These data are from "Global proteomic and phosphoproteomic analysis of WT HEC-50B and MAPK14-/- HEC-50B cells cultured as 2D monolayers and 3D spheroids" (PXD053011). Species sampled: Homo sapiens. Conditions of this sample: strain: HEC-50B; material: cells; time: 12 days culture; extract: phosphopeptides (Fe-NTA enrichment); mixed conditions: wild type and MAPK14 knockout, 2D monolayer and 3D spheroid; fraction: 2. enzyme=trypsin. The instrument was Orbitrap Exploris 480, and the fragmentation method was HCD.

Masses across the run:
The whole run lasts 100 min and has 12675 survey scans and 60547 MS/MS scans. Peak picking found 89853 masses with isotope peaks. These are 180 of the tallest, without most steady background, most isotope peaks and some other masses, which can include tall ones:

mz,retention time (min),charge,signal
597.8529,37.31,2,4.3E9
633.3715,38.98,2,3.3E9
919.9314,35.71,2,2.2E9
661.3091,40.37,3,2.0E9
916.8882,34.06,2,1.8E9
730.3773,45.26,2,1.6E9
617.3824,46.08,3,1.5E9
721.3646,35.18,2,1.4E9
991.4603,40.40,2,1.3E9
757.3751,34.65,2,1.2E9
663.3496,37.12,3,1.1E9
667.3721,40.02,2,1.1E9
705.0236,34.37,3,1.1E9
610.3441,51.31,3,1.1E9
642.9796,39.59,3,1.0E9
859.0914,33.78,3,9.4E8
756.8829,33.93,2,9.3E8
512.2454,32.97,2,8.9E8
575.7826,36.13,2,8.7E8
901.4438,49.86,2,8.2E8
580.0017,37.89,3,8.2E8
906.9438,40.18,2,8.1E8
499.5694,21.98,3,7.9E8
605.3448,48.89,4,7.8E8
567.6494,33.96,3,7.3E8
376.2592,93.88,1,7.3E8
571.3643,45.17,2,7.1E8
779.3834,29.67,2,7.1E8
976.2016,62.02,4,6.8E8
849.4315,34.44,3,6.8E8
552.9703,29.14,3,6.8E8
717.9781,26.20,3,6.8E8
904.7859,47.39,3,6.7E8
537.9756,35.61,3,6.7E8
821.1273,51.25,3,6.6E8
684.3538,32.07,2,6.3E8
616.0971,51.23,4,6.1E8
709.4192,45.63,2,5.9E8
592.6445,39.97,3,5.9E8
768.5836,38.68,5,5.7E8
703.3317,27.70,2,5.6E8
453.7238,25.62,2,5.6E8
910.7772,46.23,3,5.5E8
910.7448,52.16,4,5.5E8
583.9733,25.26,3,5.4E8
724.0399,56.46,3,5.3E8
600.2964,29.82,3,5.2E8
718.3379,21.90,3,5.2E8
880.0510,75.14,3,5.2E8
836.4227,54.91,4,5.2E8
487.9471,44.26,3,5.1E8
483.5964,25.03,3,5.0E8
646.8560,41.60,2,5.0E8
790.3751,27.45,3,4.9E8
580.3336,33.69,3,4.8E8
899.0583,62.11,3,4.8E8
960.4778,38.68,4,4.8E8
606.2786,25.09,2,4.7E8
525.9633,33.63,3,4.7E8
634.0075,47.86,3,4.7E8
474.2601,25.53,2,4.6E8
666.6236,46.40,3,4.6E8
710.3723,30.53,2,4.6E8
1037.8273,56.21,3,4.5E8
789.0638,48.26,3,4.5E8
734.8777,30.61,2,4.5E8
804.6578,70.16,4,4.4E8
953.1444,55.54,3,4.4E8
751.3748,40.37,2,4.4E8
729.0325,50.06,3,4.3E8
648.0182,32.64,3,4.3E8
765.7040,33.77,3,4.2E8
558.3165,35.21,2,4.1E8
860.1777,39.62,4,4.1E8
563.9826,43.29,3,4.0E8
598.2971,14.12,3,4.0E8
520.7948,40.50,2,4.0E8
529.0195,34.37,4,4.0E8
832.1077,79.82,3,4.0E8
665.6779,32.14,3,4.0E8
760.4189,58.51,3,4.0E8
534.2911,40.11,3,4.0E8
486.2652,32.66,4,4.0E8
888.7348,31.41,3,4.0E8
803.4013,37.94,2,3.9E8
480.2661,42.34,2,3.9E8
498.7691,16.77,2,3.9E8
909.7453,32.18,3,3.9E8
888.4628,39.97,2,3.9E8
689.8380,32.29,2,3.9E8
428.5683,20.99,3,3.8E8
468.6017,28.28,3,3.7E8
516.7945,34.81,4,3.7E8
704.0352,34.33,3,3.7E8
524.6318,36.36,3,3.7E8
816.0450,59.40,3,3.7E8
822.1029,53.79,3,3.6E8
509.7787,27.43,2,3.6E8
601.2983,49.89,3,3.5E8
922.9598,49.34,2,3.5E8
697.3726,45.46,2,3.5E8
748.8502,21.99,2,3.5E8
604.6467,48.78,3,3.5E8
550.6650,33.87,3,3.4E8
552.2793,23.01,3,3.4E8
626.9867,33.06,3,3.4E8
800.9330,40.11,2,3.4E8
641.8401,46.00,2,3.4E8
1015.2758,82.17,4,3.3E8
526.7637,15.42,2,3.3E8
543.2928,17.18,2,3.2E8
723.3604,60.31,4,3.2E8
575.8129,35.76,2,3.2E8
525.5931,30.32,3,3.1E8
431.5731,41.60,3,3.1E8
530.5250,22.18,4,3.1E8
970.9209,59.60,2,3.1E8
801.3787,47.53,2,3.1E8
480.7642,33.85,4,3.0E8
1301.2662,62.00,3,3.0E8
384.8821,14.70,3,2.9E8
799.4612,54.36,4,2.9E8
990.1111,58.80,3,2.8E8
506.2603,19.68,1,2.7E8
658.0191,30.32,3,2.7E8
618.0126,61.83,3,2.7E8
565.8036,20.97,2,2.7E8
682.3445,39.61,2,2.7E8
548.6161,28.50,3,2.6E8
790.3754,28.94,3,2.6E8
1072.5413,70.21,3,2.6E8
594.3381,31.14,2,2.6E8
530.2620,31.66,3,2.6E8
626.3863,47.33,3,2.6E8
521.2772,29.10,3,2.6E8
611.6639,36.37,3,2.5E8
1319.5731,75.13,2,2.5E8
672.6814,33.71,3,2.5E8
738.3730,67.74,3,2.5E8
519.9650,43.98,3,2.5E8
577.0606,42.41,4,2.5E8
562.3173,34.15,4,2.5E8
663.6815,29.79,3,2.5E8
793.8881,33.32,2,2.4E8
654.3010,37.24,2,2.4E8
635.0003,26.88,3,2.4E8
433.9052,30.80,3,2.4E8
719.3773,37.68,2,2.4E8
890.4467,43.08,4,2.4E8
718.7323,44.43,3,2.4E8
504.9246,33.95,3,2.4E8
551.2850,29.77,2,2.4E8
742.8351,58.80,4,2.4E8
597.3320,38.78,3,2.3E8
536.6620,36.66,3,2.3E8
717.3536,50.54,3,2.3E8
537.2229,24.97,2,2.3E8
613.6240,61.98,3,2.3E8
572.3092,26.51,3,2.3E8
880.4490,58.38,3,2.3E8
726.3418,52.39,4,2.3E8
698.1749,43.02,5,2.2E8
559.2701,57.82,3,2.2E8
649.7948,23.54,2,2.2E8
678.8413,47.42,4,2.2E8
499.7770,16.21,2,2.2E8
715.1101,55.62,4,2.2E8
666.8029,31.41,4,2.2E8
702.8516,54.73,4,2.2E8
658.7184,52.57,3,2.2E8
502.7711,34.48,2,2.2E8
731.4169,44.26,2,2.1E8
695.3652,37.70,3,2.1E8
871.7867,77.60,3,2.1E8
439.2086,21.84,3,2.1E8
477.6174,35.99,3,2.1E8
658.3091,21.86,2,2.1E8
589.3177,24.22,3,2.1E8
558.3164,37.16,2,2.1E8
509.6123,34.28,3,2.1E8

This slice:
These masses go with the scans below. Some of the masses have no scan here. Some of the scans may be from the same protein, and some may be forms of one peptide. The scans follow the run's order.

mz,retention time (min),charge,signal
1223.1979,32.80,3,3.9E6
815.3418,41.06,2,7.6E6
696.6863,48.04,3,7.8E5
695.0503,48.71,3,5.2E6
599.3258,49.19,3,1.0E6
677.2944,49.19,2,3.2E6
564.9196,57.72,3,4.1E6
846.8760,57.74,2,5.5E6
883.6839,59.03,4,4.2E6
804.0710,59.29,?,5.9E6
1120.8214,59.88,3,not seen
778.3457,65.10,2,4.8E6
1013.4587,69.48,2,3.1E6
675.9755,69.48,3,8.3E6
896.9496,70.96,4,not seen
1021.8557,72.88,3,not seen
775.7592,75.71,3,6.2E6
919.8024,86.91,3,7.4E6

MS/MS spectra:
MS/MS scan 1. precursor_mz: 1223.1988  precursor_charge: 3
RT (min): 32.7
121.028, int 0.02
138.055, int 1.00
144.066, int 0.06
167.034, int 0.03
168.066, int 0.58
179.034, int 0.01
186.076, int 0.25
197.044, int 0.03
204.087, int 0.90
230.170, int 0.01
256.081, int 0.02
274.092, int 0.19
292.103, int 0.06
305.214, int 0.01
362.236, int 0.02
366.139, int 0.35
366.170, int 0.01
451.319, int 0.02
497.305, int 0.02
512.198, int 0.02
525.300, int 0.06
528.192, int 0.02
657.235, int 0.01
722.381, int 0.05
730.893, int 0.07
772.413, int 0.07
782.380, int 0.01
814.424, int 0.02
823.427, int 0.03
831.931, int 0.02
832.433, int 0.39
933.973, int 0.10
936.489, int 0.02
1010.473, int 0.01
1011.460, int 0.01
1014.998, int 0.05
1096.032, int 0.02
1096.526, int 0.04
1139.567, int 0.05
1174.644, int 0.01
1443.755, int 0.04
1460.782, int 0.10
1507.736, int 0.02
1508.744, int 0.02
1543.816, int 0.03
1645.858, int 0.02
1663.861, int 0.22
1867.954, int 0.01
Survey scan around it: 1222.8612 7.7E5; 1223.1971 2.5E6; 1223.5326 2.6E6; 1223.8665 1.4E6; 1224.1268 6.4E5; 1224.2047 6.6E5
Potential peptides:
1. [+304.2071]-GYPC[+57.0215]GGNK[+304.2071] plus an N-glycan near 2206 Da; its composition is open, taking the precursor as the M+1 isotope peak: 0.90
Protein: Cation-independent mannose-6-phosphate receptor (IGF2R, P11717)
Fragment matches:
oxonium HexNAc fragment	138.055
oxonium HexNAc fragment	144.066
oxonium HexNAc-2H2O	168.066
oxonium HexNAc-H2O	186.076
oxonium HexNAc	204.087
oxonium NeuAc-H2O	274.092
oxonium NeuAc	292.103
cleaved tag	305.214
b1	362.236
oxonium HexHexNAc	366.139
y1	451.319
a2	497.305
oxonium HexHexNAcFuc	512.198
b2	525.300
oxonium Hex2HexNAc	528.192
oxonium HexHexNAcNeuAc	657.235
Y0^2+	730.893
b4	782.380
Y1^2+	832.433
Y2^2+	933.973
y6	936.489
b7	1010.473
Y3^2+	1014.998
Y4^2+	1096.032
Y4^2+ 13C	1096.526
Y0	1460.782
Y1	1663.861

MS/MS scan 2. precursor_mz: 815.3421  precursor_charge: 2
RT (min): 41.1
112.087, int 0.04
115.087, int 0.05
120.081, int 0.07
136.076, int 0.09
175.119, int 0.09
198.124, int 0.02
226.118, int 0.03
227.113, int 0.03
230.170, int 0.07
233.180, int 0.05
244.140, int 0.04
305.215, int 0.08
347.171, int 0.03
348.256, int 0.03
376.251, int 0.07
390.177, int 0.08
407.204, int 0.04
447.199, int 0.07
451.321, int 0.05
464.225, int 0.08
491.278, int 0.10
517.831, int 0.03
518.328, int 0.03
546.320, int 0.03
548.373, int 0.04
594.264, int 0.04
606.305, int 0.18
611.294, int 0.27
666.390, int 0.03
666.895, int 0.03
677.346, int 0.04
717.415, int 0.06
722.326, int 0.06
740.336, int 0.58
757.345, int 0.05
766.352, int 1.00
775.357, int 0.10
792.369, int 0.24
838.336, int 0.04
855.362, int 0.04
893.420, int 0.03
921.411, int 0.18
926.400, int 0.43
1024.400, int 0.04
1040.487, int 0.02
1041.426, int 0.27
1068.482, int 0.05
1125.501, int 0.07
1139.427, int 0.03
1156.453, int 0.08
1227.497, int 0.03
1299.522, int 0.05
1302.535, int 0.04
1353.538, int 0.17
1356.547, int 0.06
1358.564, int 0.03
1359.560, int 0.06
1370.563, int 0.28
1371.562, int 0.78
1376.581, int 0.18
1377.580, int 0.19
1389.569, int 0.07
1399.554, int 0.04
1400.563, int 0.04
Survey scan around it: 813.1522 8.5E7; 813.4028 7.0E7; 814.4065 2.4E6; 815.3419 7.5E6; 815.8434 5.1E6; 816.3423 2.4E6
Potential peptides:
1. [+304.2071]-ADDADEFGYS[+79.9663]R: 0.99
Protein: Staphylococcal nuclease domain-containing protein 1 (SND1, Q7KZF4)
Fragment matches:
imm(R-17)	112.087
imm(F)	120.081
imm(Y)	136.076
y1	175.119
y2-98	244.140
cleaved tag	305.215
a1	348.256
b1	376.251
y3-98	407.204
y4-98	464.225
b2	491.278
b3	606.305
y5-98	611.294
b4	677.346
y6-98	740.336
precursor-98^2+	766.352
b5	792.369
y7-98	855.362
a6	893.420
b6	921.411
y8-98	926.400
a7	1040.487
y9-98	1041.426
b7	1068.482
b8	1125.501
y10-98	1156.453

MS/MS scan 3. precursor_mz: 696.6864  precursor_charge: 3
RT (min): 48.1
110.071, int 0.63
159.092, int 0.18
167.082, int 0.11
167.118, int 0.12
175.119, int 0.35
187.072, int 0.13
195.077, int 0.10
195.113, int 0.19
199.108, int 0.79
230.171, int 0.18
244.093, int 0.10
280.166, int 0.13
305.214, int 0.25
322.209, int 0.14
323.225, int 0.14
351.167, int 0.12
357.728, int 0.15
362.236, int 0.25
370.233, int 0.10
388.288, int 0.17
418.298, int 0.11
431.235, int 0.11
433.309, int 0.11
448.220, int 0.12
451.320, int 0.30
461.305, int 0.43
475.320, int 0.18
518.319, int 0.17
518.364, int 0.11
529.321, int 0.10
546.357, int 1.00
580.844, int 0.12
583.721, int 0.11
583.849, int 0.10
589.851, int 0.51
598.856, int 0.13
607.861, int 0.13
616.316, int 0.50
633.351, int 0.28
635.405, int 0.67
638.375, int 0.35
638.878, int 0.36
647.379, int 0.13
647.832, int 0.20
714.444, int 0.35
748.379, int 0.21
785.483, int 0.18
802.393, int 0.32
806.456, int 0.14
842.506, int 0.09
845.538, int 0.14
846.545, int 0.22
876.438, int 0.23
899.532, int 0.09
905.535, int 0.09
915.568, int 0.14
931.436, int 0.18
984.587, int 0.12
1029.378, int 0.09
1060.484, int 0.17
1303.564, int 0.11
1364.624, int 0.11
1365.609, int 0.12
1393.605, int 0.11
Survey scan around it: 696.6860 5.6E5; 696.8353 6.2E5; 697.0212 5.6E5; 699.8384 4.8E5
Potential peptides:
1. [+304.2071]-LGAPAAGGEEEWGQQQR: 0.99
Protein: Protein HEXIM1 (HEXIM1, O94992)
Fragment matches:
imm(W)	159.092
y1	175.119
int(GGE)	244.093
cleaved tag	305.214
b1	418.298
y3	431.235
b2	475.320
a3	518.364
b3	546.357
y5	616.316
b5	714.444
b6	785.483
y6	802.393
b7	842.506
b8	899.532
y7	931.436
y8	1060.484
y11	1303.564

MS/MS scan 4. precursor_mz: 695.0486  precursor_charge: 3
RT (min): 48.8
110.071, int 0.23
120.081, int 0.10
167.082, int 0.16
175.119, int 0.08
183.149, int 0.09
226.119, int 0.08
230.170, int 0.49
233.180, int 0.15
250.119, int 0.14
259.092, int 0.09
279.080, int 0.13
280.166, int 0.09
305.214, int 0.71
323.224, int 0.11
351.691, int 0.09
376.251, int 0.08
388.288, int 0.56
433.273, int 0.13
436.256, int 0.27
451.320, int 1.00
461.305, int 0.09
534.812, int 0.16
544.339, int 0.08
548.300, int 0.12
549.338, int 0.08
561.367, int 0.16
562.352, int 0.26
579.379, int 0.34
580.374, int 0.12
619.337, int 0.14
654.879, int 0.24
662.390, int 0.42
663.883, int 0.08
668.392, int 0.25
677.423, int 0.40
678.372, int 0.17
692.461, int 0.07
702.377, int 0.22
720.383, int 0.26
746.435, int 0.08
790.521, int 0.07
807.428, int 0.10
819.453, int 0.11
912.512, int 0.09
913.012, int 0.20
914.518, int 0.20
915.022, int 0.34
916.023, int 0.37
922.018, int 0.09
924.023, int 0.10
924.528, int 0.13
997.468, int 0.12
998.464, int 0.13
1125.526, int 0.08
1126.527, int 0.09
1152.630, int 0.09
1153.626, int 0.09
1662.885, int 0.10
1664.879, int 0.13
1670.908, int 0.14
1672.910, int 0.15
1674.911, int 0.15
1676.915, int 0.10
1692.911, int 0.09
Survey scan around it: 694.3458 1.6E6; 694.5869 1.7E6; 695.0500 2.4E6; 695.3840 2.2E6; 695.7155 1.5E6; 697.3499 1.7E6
Potential peptides:
1. [+304.2071]-MLEEK[+304.2071]S[+79.9663]PEK[+304.2071]: 0.99
Protein: Microtubule-associated protein 1A (MAP1A, P78559)
Fragment matches:
cleaved tag	305.214
b1	436.256
y1	451.320
b2	549.338
y2-18	562.352
y2	580.374
b6-98^2+	654.879
precursor-98^3+	662.390
y3	677.423
b3	678.372
y4-98	746.435
b4	807.428

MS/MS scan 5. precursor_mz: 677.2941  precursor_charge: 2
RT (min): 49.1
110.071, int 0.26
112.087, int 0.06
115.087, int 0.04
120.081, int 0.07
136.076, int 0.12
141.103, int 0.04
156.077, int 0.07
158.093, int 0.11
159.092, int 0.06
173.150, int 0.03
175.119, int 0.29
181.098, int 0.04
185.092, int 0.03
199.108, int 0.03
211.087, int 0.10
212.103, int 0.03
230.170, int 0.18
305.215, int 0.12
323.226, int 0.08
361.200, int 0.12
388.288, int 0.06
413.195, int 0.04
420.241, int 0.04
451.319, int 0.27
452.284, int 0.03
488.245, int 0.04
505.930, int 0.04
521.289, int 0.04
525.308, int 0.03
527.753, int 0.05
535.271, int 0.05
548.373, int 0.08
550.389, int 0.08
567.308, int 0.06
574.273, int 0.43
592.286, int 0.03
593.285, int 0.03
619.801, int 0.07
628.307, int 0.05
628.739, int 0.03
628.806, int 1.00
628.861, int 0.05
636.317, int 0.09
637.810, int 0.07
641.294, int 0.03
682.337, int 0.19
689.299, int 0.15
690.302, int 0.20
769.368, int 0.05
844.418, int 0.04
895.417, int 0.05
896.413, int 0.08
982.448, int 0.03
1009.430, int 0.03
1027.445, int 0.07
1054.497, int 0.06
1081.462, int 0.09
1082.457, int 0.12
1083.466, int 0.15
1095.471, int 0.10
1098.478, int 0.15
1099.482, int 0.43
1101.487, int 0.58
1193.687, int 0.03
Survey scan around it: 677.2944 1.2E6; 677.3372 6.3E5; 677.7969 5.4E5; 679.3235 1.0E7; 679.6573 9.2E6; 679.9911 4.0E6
Potential peptides:
1. [+304.2071]-FDDSGS[+79.9663]WR: 0.95
Protein: Dystonin (DST, Q03001)
Fragment matches:
imm(R-17)	112.087
imm(F)	120.081
y1-17	158.093
imm(W)	159.092
y1	175.119
cleaved tag	305.215
y2	361.200
b1	452.284
b2	567.308
y5-98	574.273
precursor-98^2+	628.307
b3	682.337
y6-98	689.299
b4	769.368
b6-98	895.417

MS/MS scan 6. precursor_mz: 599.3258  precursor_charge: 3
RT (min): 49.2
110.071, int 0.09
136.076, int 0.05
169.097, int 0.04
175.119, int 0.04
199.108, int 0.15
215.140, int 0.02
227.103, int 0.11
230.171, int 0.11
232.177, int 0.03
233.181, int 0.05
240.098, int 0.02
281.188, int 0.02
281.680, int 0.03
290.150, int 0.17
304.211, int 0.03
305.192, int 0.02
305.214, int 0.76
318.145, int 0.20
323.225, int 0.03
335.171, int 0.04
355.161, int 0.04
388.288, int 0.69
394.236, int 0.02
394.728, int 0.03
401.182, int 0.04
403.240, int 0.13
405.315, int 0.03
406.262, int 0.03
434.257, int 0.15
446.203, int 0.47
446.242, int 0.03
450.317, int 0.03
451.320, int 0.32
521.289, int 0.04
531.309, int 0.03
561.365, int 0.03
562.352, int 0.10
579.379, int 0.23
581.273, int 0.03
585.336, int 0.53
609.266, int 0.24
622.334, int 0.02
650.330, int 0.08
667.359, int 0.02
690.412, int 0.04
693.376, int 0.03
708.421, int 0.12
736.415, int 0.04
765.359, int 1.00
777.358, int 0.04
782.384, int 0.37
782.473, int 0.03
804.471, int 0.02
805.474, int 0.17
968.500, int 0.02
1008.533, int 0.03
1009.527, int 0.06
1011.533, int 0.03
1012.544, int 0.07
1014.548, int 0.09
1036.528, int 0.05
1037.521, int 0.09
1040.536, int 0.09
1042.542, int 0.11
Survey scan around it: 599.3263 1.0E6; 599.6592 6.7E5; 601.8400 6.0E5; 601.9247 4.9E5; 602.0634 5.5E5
Potential peptides:
1. [+304.2071]-TS[+79.9663]PALHPEQK[+304.2071]: 0.65
Protein: Activating signal cointegrator 1 complex subunit 2 (ASCC2, Q9H1I8), if the peptide is right
Fragment matches:
imm(H)	110.071
y2-17^2+	281.680
cleaved tag	305.214
y4-18^2+	394.236
y4-17^2+	394.728
y4^2+	403.240
b1	406.262
y1	451.320
y2-18	561.365
y2-17	562.352
y2	579.379
y3-18	690.412
y3	708.421
y4	805.474

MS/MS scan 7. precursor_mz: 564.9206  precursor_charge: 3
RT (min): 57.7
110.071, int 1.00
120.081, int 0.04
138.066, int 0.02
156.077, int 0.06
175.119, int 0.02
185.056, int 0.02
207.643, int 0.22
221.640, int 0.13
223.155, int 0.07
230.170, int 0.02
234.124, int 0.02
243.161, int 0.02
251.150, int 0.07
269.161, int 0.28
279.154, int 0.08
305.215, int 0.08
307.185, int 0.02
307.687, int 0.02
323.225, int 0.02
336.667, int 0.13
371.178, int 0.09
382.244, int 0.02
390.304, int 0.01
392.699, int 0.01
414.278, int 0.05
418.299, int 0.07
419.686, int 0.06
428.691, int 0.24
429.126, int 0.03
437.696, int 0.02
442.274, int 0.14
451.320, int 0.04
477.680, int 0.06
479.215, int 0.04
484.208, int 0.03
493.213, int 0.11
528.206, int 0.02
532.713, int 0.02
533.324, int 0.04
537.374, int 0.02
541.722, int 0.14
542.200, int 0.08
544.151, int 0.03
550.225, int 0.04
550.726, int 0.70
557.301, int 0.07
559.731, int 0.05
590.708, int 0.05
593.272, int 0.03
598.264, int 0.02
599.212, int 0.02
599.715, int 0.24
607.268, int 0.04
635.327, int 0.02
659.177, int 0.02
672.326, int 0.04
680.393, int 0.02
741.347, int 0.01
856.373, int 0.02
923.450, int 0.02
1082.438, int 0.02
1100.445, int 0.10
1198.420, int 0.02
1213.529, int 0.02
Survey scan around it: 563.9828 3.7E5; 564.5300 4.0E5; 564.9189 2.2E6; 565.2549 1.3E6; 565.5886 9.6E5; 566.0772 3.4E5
Potential peptides:
1. [+304.2071]-HDDS[+79.9663]DEDLLHI: 0.99
Protein: Cation-independent mannose-6-phosphate receptor (IGF2R, P11717)
Fragment matches:
imm(H)	110.071
b1^2+	221.640
y2-18	251.150
y2	269.161
b2^2+	279.154
cleaved tag	305.215
b3^2+	336.667
b4-98^2+	371.178
y3	382.244
a1	414.278
b5-98^2+	428.691
b1	442.274
b5^2+	477.680
b6-98^2+	493.213
b6^2+	542.200
b7-98^2+	550.726
b2	557.301
b7-18^2+	590.708
b7^2+	599.715
b8-98^2+	607.268
b3	672.326
b4-98	741.347
b5-98	856.373
y8-98	923.450
b7-98	1100.445
b7	1198.420
b8-98	1213.529

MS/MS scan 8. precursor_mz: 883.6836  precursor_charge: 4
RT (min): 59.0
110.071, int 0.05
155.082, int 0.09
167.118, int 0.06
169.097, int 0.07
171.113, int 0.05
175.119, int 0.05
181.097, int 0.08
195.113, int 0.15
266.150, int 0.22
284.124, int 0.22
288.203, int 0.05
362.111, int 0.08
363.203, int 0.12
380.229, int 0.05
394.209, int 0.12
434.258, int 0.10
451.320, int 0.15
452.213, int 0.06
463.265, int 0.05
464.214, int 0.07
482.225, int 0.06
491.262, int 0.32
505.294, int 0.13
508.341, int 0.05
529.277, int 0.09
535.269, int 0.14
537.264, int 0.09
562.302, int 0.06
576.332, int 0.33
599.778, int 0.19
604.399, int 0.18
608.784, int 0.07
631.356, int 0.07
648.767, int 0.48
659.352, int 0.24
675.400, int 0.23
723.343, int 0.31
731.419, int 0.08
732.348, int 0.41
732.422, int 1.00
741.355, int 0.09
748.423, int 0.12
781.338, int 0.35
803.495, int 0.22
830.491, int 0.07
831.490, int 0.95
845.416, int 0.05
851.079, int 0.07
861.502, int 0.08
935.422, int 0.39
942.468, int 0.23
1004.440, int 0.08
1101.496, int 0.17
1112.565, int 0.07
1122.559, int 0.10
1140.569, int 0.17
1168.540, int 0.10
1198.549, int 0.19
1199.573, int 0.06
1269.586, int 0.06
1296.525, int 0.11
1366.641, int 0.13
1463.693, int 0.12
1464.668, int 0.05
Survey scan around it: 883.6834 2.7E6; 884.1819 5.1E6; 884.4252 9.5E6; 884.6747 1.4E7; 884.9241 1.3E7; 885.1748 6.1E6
Potential peptides:
1. [+304.2071]-EAAVGVPPPAQPAPGEPTPPAPPS[+79.9663]PDWTSSSR: 0.99
Protein: Proline-rich protein 15 (PRR15, Q8IV56)
Fragment matches:
int(PG)	155.082
int(PP-28)	167.118
int(PA)	169.097
int(AV)	171.113
y1	175.119
int(PP)	195.113
int(PPA)	266.150
int(PGE)	284.124
int(PPS[+79.9663])	362.111
int(PPPA)	363.203
int(PPAQ)	394.209
b1	434.258
int(PAPGE)	452.213
int(PGEPT)	482.225
int(PPPAQ)	491.262
b2	505.294
y5	537.264
int(PPAQPA)	562.302
b3	576.332
y11-98^2+	599.778
y11^2+	648.767
b4	675.400
y6	723.343
y14-98^2+	732.348
b5	732.422
y14^2+	781.338
a6	803.495
b6	831.490
y8	935.422
y9-98	1004.440
y10-98	1101.496
y11-98	1198.549
y12-98	1269.586
y11	1296.525
y13-98	1366.641
y14-98	1463.693

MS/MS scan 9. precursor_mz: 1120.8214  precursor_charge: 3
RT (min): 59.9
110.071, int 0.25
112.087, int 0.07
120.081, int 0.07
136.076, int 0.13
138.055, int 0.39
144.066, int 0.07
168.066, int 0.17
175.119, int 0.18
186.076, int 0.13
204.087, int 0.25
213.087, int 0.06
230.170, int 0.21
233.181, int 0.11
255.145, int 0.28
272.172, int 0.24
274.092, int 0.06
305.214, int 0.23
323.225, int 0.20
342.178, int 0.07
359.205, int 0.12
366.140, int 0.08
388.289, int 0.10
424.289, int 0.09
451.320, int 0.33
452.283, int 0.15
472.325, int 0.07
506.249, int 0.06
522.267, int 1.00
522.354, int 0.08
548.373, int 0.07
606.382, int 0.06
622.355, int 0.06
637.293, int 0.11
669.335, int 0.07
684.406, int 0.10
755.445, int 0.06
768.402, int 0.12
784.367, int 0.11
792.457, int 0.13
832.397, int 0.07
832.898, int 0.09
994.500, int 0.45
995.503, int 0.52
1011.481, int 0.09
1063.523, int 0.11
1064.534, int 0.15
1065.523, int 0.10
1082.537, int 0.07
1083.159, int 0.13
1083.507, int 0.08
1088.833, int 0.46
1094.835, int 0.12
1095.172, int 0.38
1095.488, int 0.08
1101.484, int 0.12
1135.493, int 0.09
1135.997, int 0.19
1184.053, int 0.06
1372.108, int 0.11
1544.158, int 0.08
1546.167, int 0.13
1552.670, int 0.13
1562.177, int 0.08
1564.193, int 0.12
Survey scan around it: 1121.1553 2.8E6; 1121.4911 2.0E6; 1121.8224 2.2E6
Potential peptides:
1. [+304.2071]-FC[+57.0215]GVNETENEDNTNRDS[+79.9663]PIFDYSPR: 0.98
Protein: Dystonin (DST, Q03001)
Fragment matches:
imm(R-17)	112.087
imm(F)	120.081
imm(Y)	136.076
y1	175.119
y2-17	255.145
y2	272.172
cleaved tag	305.214
y3-17	342.178
y3	359.205
a1	424.289
b1	452.283
y4	522.267
y5	637.293
b3	669.335
b4	768.402
y6	784.367
y14-98^2+	832.397
y14-98^2+ 13C	832.898
y8	994.500
y8 13C	995.503
b6	1011.481
y9-98	1063.523
y9-98 13C	1064.534

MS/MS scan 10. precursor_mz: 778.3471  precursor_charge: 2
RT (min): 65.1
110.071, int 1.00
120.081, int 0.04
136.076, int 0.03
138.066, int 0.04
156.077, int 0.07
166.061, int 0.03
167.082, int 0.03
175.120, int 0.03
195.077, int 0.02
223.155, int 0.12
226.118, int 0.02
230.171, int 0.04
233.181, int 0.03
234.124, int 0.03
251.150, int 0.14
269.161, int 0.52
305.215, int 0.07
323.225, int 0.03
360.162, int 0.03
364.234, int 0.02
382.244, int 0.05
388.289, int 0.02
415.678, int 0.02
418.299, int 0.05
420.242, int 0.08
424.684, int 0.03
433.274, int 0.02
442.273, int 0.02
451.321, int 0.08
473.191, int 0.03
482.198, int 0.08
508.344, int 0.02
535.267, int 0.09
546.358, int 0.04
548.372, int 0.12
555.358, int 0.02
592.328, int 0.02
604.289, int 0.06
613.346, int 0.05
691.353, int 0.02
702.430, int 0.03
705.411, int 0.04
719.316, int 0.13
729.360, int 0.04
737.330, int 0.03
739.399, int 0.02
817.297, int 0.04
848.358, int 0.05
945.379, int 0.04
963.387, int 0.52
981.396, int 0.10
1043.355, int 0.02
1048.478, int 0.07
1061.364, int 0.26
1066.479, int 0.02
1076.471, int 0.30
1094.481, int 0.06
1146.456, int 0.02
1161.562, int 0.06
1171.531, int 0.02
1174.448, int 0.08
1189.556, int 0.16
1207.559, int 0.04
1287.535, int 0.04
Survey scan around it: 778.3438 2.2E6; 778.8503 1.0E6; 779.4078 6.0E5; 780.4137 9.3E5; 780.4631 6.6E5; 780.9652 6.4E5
Compared with scan 7, the neutral mass is about 137.06 Da lighter. Shared peaks include scan 7's y2 and y3. Moved by the same mass: that scan's b2 to 420.242 (b1 here), b3 to 535.267 (b2 here), b7 to 1061.364 (b6 here).
Potential peptides:
1. [+304.2071]-DDS[+79.9663]DEDLLHI: 0.99
Protein: Cation-independent mannose-6-phosphate receptor (IGF2R, P11717)
Fragment matches:
imm(H)	110.071
y2-18	251.150
y2	269.161
cleaved tag	305.215
y3-18	364.234
y3	382.244
b1	420.242
int(DEDL)	473.191
b2	535.267
b3-98	604.289
b4-98	719.316
precursor-98^2+	729.360
y6	739.399
b4	817.297
b5-98	848.358
b6-98	963.387
b6-18	1043.355
b6	1061.364
b7-98	1076.471
a7	1146.456
b7	1174.448
b8-98	1189.556
b8	1287.535

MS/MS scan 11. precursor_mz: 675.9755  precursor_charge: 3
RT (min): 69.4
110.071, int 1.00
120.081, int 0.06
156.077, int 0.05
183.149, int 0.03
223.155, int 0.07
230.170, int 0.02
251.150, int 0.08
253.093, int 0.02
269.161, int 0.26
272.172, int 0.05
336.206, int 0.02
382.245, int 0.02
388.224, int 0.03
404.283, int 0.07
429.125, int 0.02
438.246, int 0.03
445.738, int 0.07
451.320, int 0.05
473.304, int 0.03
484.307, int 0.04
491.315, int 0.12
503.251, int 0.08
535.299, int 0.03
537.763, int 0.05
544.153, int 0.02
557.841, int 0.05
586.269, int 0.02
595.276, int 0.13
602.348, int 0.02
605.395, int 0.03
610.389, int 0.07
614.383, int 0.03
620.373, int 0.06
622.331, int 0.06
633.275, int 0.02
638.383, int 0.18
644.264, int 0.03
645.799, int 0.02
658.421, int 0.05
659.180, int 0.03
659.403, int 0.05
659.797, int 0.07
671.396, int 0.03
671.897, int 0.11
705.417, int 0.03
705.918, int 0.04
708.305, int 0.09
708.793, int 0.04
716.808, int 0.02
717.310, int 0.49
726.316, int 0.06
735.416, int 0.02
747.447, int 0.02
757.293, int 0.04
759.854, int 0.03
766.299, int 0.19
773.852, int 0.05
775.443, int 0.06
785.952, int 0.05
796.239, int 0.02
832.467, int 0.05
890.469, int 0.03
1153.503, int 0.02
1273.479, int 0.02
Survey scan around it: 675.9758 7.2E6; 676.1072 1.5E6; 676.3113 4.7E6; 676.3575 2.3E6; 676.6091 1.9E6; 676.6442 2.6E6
Relative to scan 7, the neutral mass is about 333.16 Da heavier. Recurring here: that scan's y2 and y3. Moved by the same mass, divided by the ion's charge: that scan's b1 to 775.443 (b4 here), b1^2+ to 388.224 (b4^2+ here), b2 to 890.469 (b5 here), b2^2+ to 445.738 (b5^2+ here), b3^2+ to 503.251 (b6^2+ here).
Potential peptides:
1. [+304.2071]-VSFHDDS[+79.9663]DEDLLHI: 0.99
Protein: Cation-independent mannose-6-phosphate receptor (IGF2R, P11717)
Fragment matches:
imm(H)	110.071
imm(F)	120.081
y2-18	251.150
int(HD)	253.093
y2	269.161
y3	382.245
b4^2+	388.224
b1	404.283
b5^2+	445.738
b2-18	473.304
b2	491.315
b6^2+	503.251
b7-98^2+	537.763
b8-98^2+	595.276
a3	610.389
b3-18	620.373
b3	638.383
b8^2+	644.264
b9-98^2+	659.797
b10-98^2+	717.310
a4	747.447
b10-18^2+	757.293
b10^2+	766.299
b11-98^2+	773.852
b4	775.443
b5	890.469
y10-98	1153.503

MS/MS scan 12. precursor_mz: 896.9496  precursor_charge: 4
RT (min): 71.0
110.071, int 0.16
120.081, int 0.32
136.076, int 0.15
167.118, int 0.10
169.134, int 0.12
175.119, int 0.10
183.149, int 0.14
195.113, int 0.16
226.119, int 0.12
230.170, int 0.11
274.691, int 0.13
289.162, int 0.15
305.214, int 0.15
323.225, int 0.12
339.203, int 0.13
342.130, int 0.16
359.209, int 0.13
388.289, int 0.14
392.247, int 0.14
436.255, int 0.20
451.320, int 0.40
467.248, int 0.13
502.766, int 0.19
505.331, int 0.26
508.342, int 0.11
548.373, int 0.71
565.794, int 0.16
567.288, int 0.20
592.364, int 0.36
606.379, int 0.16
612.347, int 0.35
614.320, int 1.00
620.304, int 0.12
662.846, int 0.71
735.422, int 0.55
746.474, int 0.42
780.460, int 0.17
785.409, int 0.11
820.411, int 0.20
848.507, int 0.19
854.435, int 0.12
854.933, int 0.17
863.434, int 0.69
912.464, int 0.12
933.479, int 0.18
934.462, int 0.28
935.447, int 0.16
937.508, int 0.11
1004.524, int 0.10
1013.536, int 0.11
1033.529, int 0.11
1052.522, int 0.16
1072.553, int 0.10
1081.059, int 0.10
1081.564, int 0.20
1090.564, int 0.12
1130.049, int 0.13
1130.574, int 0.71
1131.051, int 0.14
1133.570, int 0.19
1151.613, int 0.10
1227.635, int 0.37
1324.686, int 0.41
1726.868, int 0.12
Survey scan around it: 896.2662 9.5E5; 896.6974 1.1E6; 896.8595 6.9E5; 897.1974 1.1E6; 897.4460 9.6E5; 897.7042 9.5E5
Potential peptides:
1. [+304.2071]-SLSPEDAESLSVLSVPS[+79.9663]PDTAN[+0.9840]QEPTPK[+304.2071]: 0.45
2. [+304.2071]-SLSPEDAESLSVLSVPS[+79.9663]PDTANQEPTPK[+304.2071] isolated at M+1: 0.10
3. [+304.2071]-SLSPEDAES[+79.9663]LSVLSVPSPDTANQEPTPK[+304.2071] isolated at M+1: 0.10
4. [+304.2071]-SLSPEDAESLSVLSVPS[+79.9663]PDTANQ[+0.9840]EPTPK[+304.2071]: 0.10
Protein: Microtubule-associated protein 1A (MAP1A, P78559), if the peptide is right
Fragment matches for the first candidate:
y2^2+	274.691
cleaved tag	305.214
int(PED)	342.130
b1	392.247
y1	451.320
b2	505.331
y2	548.373
b3	592.364
y4	746.474
b6	933.479
b7	1004.524
b8	1133.570

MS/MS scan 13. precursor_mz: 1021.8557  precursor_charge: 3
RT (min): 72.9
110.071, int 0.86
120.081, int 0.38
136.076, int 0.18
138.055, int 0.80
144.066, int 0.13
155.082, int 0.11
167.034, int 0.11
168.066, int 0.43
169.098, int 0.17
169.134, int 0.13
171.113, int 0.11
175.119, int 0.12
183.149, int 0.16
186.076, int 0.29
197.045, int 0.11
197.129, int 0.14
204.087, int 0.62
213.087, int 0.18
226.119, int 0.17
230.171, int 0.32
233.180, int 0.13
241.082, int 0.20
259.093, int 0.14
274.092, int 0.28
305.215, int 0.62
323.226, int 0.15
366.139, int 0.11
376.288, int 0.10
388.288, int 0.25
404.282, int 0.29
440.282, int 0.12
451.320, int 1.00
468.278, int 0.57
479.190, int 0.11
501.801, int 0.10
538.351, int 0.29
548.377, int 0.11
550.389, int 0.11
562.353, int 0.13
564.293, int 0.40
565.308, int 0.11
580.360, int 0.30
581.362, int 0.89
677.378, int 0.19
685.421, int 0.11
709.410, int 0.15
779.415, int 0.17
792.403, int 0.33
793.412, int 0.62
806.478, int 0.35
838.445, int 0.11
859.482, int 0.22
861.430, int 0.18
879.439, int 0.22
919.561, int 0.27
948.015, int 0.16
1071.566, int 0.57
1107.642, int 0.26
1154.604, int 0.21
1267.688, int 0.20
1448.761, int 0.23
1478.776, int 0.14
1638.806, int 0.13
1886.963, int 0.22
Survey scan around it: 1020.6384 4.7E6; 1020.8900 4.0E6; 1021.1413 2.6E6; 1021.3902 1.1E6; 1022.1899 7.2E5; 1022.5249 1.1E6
Potential peptides:
1. [+304.2071]-YLPGAITSPDEHILT[+79.9663]PDSSFSK[+304.2071]: 0.99
Protein: Microtubule-associated protein 1A (MAP1A, P78559)
Fragment matches:
imm(H)	110.071
imm(F)	120.081
imm(Y)	136.076
int(PG)	155.082
int(PD)	213.087
int(PGA)	226.119
cleaved tag	305.215
a1	440.282
y1	451.320
b1	468.278
int(PDEH)	479.190
y2	538.351
b2	581.362
y3	685.421
b12^2+	793.412
b5	806.478
y5	859.482
b6	919.561
b15-98^2+	948.015
y7	1071.566
b8	1107.642
y8-98	1154.604
y9-98	1267.688
b11	1448.761

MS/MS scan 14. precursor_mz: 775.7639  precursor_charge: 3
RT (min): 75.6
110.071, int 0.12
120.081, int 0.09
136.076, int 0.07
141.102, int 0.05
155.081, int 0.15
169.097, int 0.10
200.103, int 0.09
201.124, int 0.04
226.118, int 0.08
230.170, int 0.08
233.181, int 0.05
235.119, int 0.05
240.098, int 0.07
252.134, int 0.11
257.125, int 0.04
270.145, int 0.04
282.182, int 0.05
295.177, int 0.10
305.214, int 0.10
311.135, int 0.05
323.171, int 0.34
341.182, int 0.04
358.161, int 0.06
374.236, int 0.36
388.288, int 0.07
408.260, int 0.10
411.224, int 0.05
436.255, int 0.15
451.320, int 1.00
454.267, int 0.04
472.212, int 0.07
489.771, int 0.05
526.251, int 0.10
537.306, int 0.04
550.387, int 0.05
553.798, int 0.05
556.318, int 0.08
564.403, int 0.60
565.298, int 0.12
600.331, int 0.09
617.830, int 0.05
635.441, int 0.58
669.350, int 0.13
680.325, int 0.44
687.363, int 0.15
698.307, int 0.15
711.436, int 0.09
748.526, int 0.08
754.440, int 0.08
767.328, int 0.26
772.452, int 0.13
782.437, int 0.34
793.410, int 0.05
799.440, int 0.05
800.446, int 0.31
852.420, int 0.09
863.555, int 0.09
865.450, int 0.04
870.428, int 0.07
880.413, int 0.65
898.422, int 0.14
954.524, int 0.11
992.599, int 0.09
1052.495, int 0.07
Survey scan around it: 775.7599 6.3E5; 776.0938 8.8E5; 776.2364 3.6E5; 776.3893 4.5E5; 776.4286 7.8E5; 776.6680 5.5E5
Potential peptides:
1. [+304.2071]-S[+79.9663]PESLPGPALEDIAIK[+304.2071]: 0.90
Protein: Microtubule-associated protein 1A (MAP1A, P78559)
Fragment matches:
int(PA-28)	141.102
int(PG)	155.081
int(PA)	169.097
int(SL)	201.124
int(GPA)	226.118
int(PGP)	252.134
int(PAL)	282.182
cleaved tag	305.214
int(PGPA)	323.171
int(LED)	358.161
int(PALE)	411.224
int(PGPAL)	436.255
y1	451.320
b1	472.212
int(PALED)	526.251
y2	564.403
int(PGPALE)	565.298
b3-98	600.331
y3	635.441
b4-98	687.363
b3	698.307
y4	748.526
b4-18	767.328
b5-98	800.446
y5	863.555
a5	870.428
b5-18	880.413
b5	898.422
b7-98	954.524
y6	992.599
b7	1052.495

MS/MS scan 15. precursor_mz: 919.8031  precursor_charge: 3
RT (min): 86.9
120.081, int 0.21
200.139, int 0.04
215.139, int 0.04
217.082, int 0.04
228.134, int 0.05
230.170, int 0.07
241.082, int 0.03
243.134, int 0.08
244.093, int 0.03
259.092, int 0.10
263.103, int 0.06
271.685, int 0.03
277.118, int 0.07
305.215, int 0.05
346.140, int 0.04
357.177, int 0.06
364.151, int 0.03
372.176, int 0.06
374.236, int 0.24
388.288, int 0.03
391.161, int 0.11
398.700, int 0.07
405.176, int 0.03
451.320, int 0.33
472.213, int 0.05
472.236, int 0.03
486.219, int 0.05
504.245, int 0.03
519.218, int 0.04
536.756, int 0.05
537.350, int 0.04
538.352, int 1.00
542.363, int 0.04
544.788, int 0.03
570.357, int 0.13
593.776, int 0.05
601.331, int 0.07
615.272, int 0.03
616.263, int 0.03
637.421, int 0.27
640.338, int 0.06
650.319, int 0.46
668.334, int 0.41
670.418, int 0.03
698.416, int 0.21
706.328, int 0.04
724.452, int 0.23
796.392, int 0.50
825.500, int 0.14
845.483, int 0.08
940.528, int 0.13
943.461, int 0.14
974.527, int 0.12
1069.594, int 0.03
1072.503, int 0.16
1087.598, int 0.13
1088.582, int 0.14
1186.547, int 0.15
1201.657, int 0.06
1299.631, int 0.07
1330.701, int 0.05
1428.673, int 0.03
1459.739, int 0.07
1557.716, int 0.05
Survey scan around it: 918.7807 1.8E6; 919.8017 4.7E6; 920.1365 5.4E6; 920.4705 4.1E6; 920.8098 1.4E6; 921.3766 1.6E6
Potential peptides:
1. [+304.2071]-S[+79.9663]PVQFENLEEIFDTSVSK[+304.2071]: 0.99
Protein: Dystonin (DST, Q03001)
Fragment matches:
imm(F)	120.081
int(VQ-28)	200.139
int(LE-28)	215.139
int(DT)	217.082
int(VQ)	228.134
int(EE-18)	241.082
int(LE)	243.134
int(EN)	244.093
int(EE)	259.092
int(FD)	263.103
int(FE)	277.118
cleaved tag	305.215
int(FDT-18)	346.140
int(ENL)	357.177
int(FDT)	364.151
int(LEE)	372.176
int(FEN)	391.161
int(QFE)	405.176
y1	451.320
b1	472.213
int(ENLE)	486.219
int(VQFE)	504.245
int(QFEN)	519.218
y2	538.352
b3-98	570.357
y3	637.421
a3	640.338
b3-18	650.319
b3	668.334
b4-98	698.416
y4	724.452
b4	796.392
y5	825.500
b5-98	845.483
y6	940.528
b5	943.461
b6-98	974.527
y7-18	1069.594
b6	1072.503
y7	1087.598
b7	1186.547
b8-98	1201.657
b8	1299.631
b9-98	1330.701
b9	1428.673
b10-98	1459.739
b10	1557.716

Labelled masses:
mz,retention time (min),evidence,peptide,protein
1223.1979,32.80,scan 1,"[+304.2071]-GYPC[+57.0215]GGNK[+304.2071] with an N-glycan of about 2206 Da, composition not settled, taking the precursor as the M+1 isotope peak",IGF2R
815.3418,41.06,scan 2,[+304.2071]-ADDADEFGYS[+79.9663]R,SND1
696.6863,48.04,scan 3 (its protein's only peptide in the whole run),[+304.2071]-LGAPAAGGEEEWGQQQR,HEXIM1 (rests on one peptide)
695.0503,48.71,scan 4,[+304.2071]-MLEEK[+304.2071]S[+79.9663]PEK[+304.2071],MAP1A
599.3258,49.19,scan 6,[+304.2071]-TS[+79.9663]PALHPEQK[+304.2071] (uncertain),"ASCC2, if the peptide is right"
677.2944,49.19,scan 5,[+304.2071]-FDDSGS[+79.9663]WR,DST
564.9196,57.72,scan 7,[+304.2071]-HDDS[+79.9663]DEDLLHI,IGF2R
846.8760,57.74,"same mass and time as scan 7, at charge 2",[+304.2071]-HDDS[+79.9663]DEDLLHI,IGF2R
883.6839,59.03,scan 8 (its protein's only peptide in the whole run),[+304.2071]-EAAVGVPPPAQPAPGEPTPPAPPS[+79.9663]PDWTSSSR,PRR15 (rests on one peptide)
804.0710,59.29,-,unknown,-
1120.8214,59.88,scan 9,[+304.2071]-FC[+57.0215]GVNETENEDNTNRDS[+79.9663]PIFDYSPR,DST
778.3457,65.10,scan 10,[+304.2071]-DDS[+79.9663]DEDLLHI,IGF2R
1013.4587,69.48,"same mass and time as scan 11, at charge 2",[+304.2071]-VSFHDDS[+79.9663]DEDLLHI,IGF2R
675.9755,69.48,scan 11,[+304.2071]-VSFHDDS[+79.9663]DEDLLHI,IGF2R
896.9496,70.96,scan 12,[+304.2071]-SLSPEDAESLSVLSVPS[+79.9663]PDTAN[+0.9840]QEPTPK[+304.2071] (only a guess),"MAP1A, if the peptide is right"
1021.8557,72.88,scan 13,[+304.2071]-YLPGAITSPDEHILT[+79.9663]PDSSFSK[+304.2071],MAP1A
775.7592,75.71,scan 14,[+304.2071]-S[+79.9663]PESLPGPALEDIAIK[+304.2071],MAP1A
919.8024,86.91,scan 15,[+304.2071]-S[+79.9663]PVQFENLEEIFDTSVSK[+304.2071],DST

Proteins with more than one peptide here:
- Scans 1, 7, 10 and 11: 4 peptides of Cation-independent mannose-6-phosphate receptor (IGF2R, P11717). These scans cover residues 2079-2086 and 2478-2491 of its 2491 residues.
- Scans 4, 13 and 14: 3 peptides of Microtubule-associated protein 1A (MAP1A, P78559). These scans cover residues 1304-1341 and 1595-1603 of its 2803 residues. Scan 12 may belong here too.
- Scans 5, 9 and 15: 3 peptides of Dystonin (DST, Q03001). These scans cover residues 2199-2223, 2548-2555 and 2919-2936 of its 7570 residues.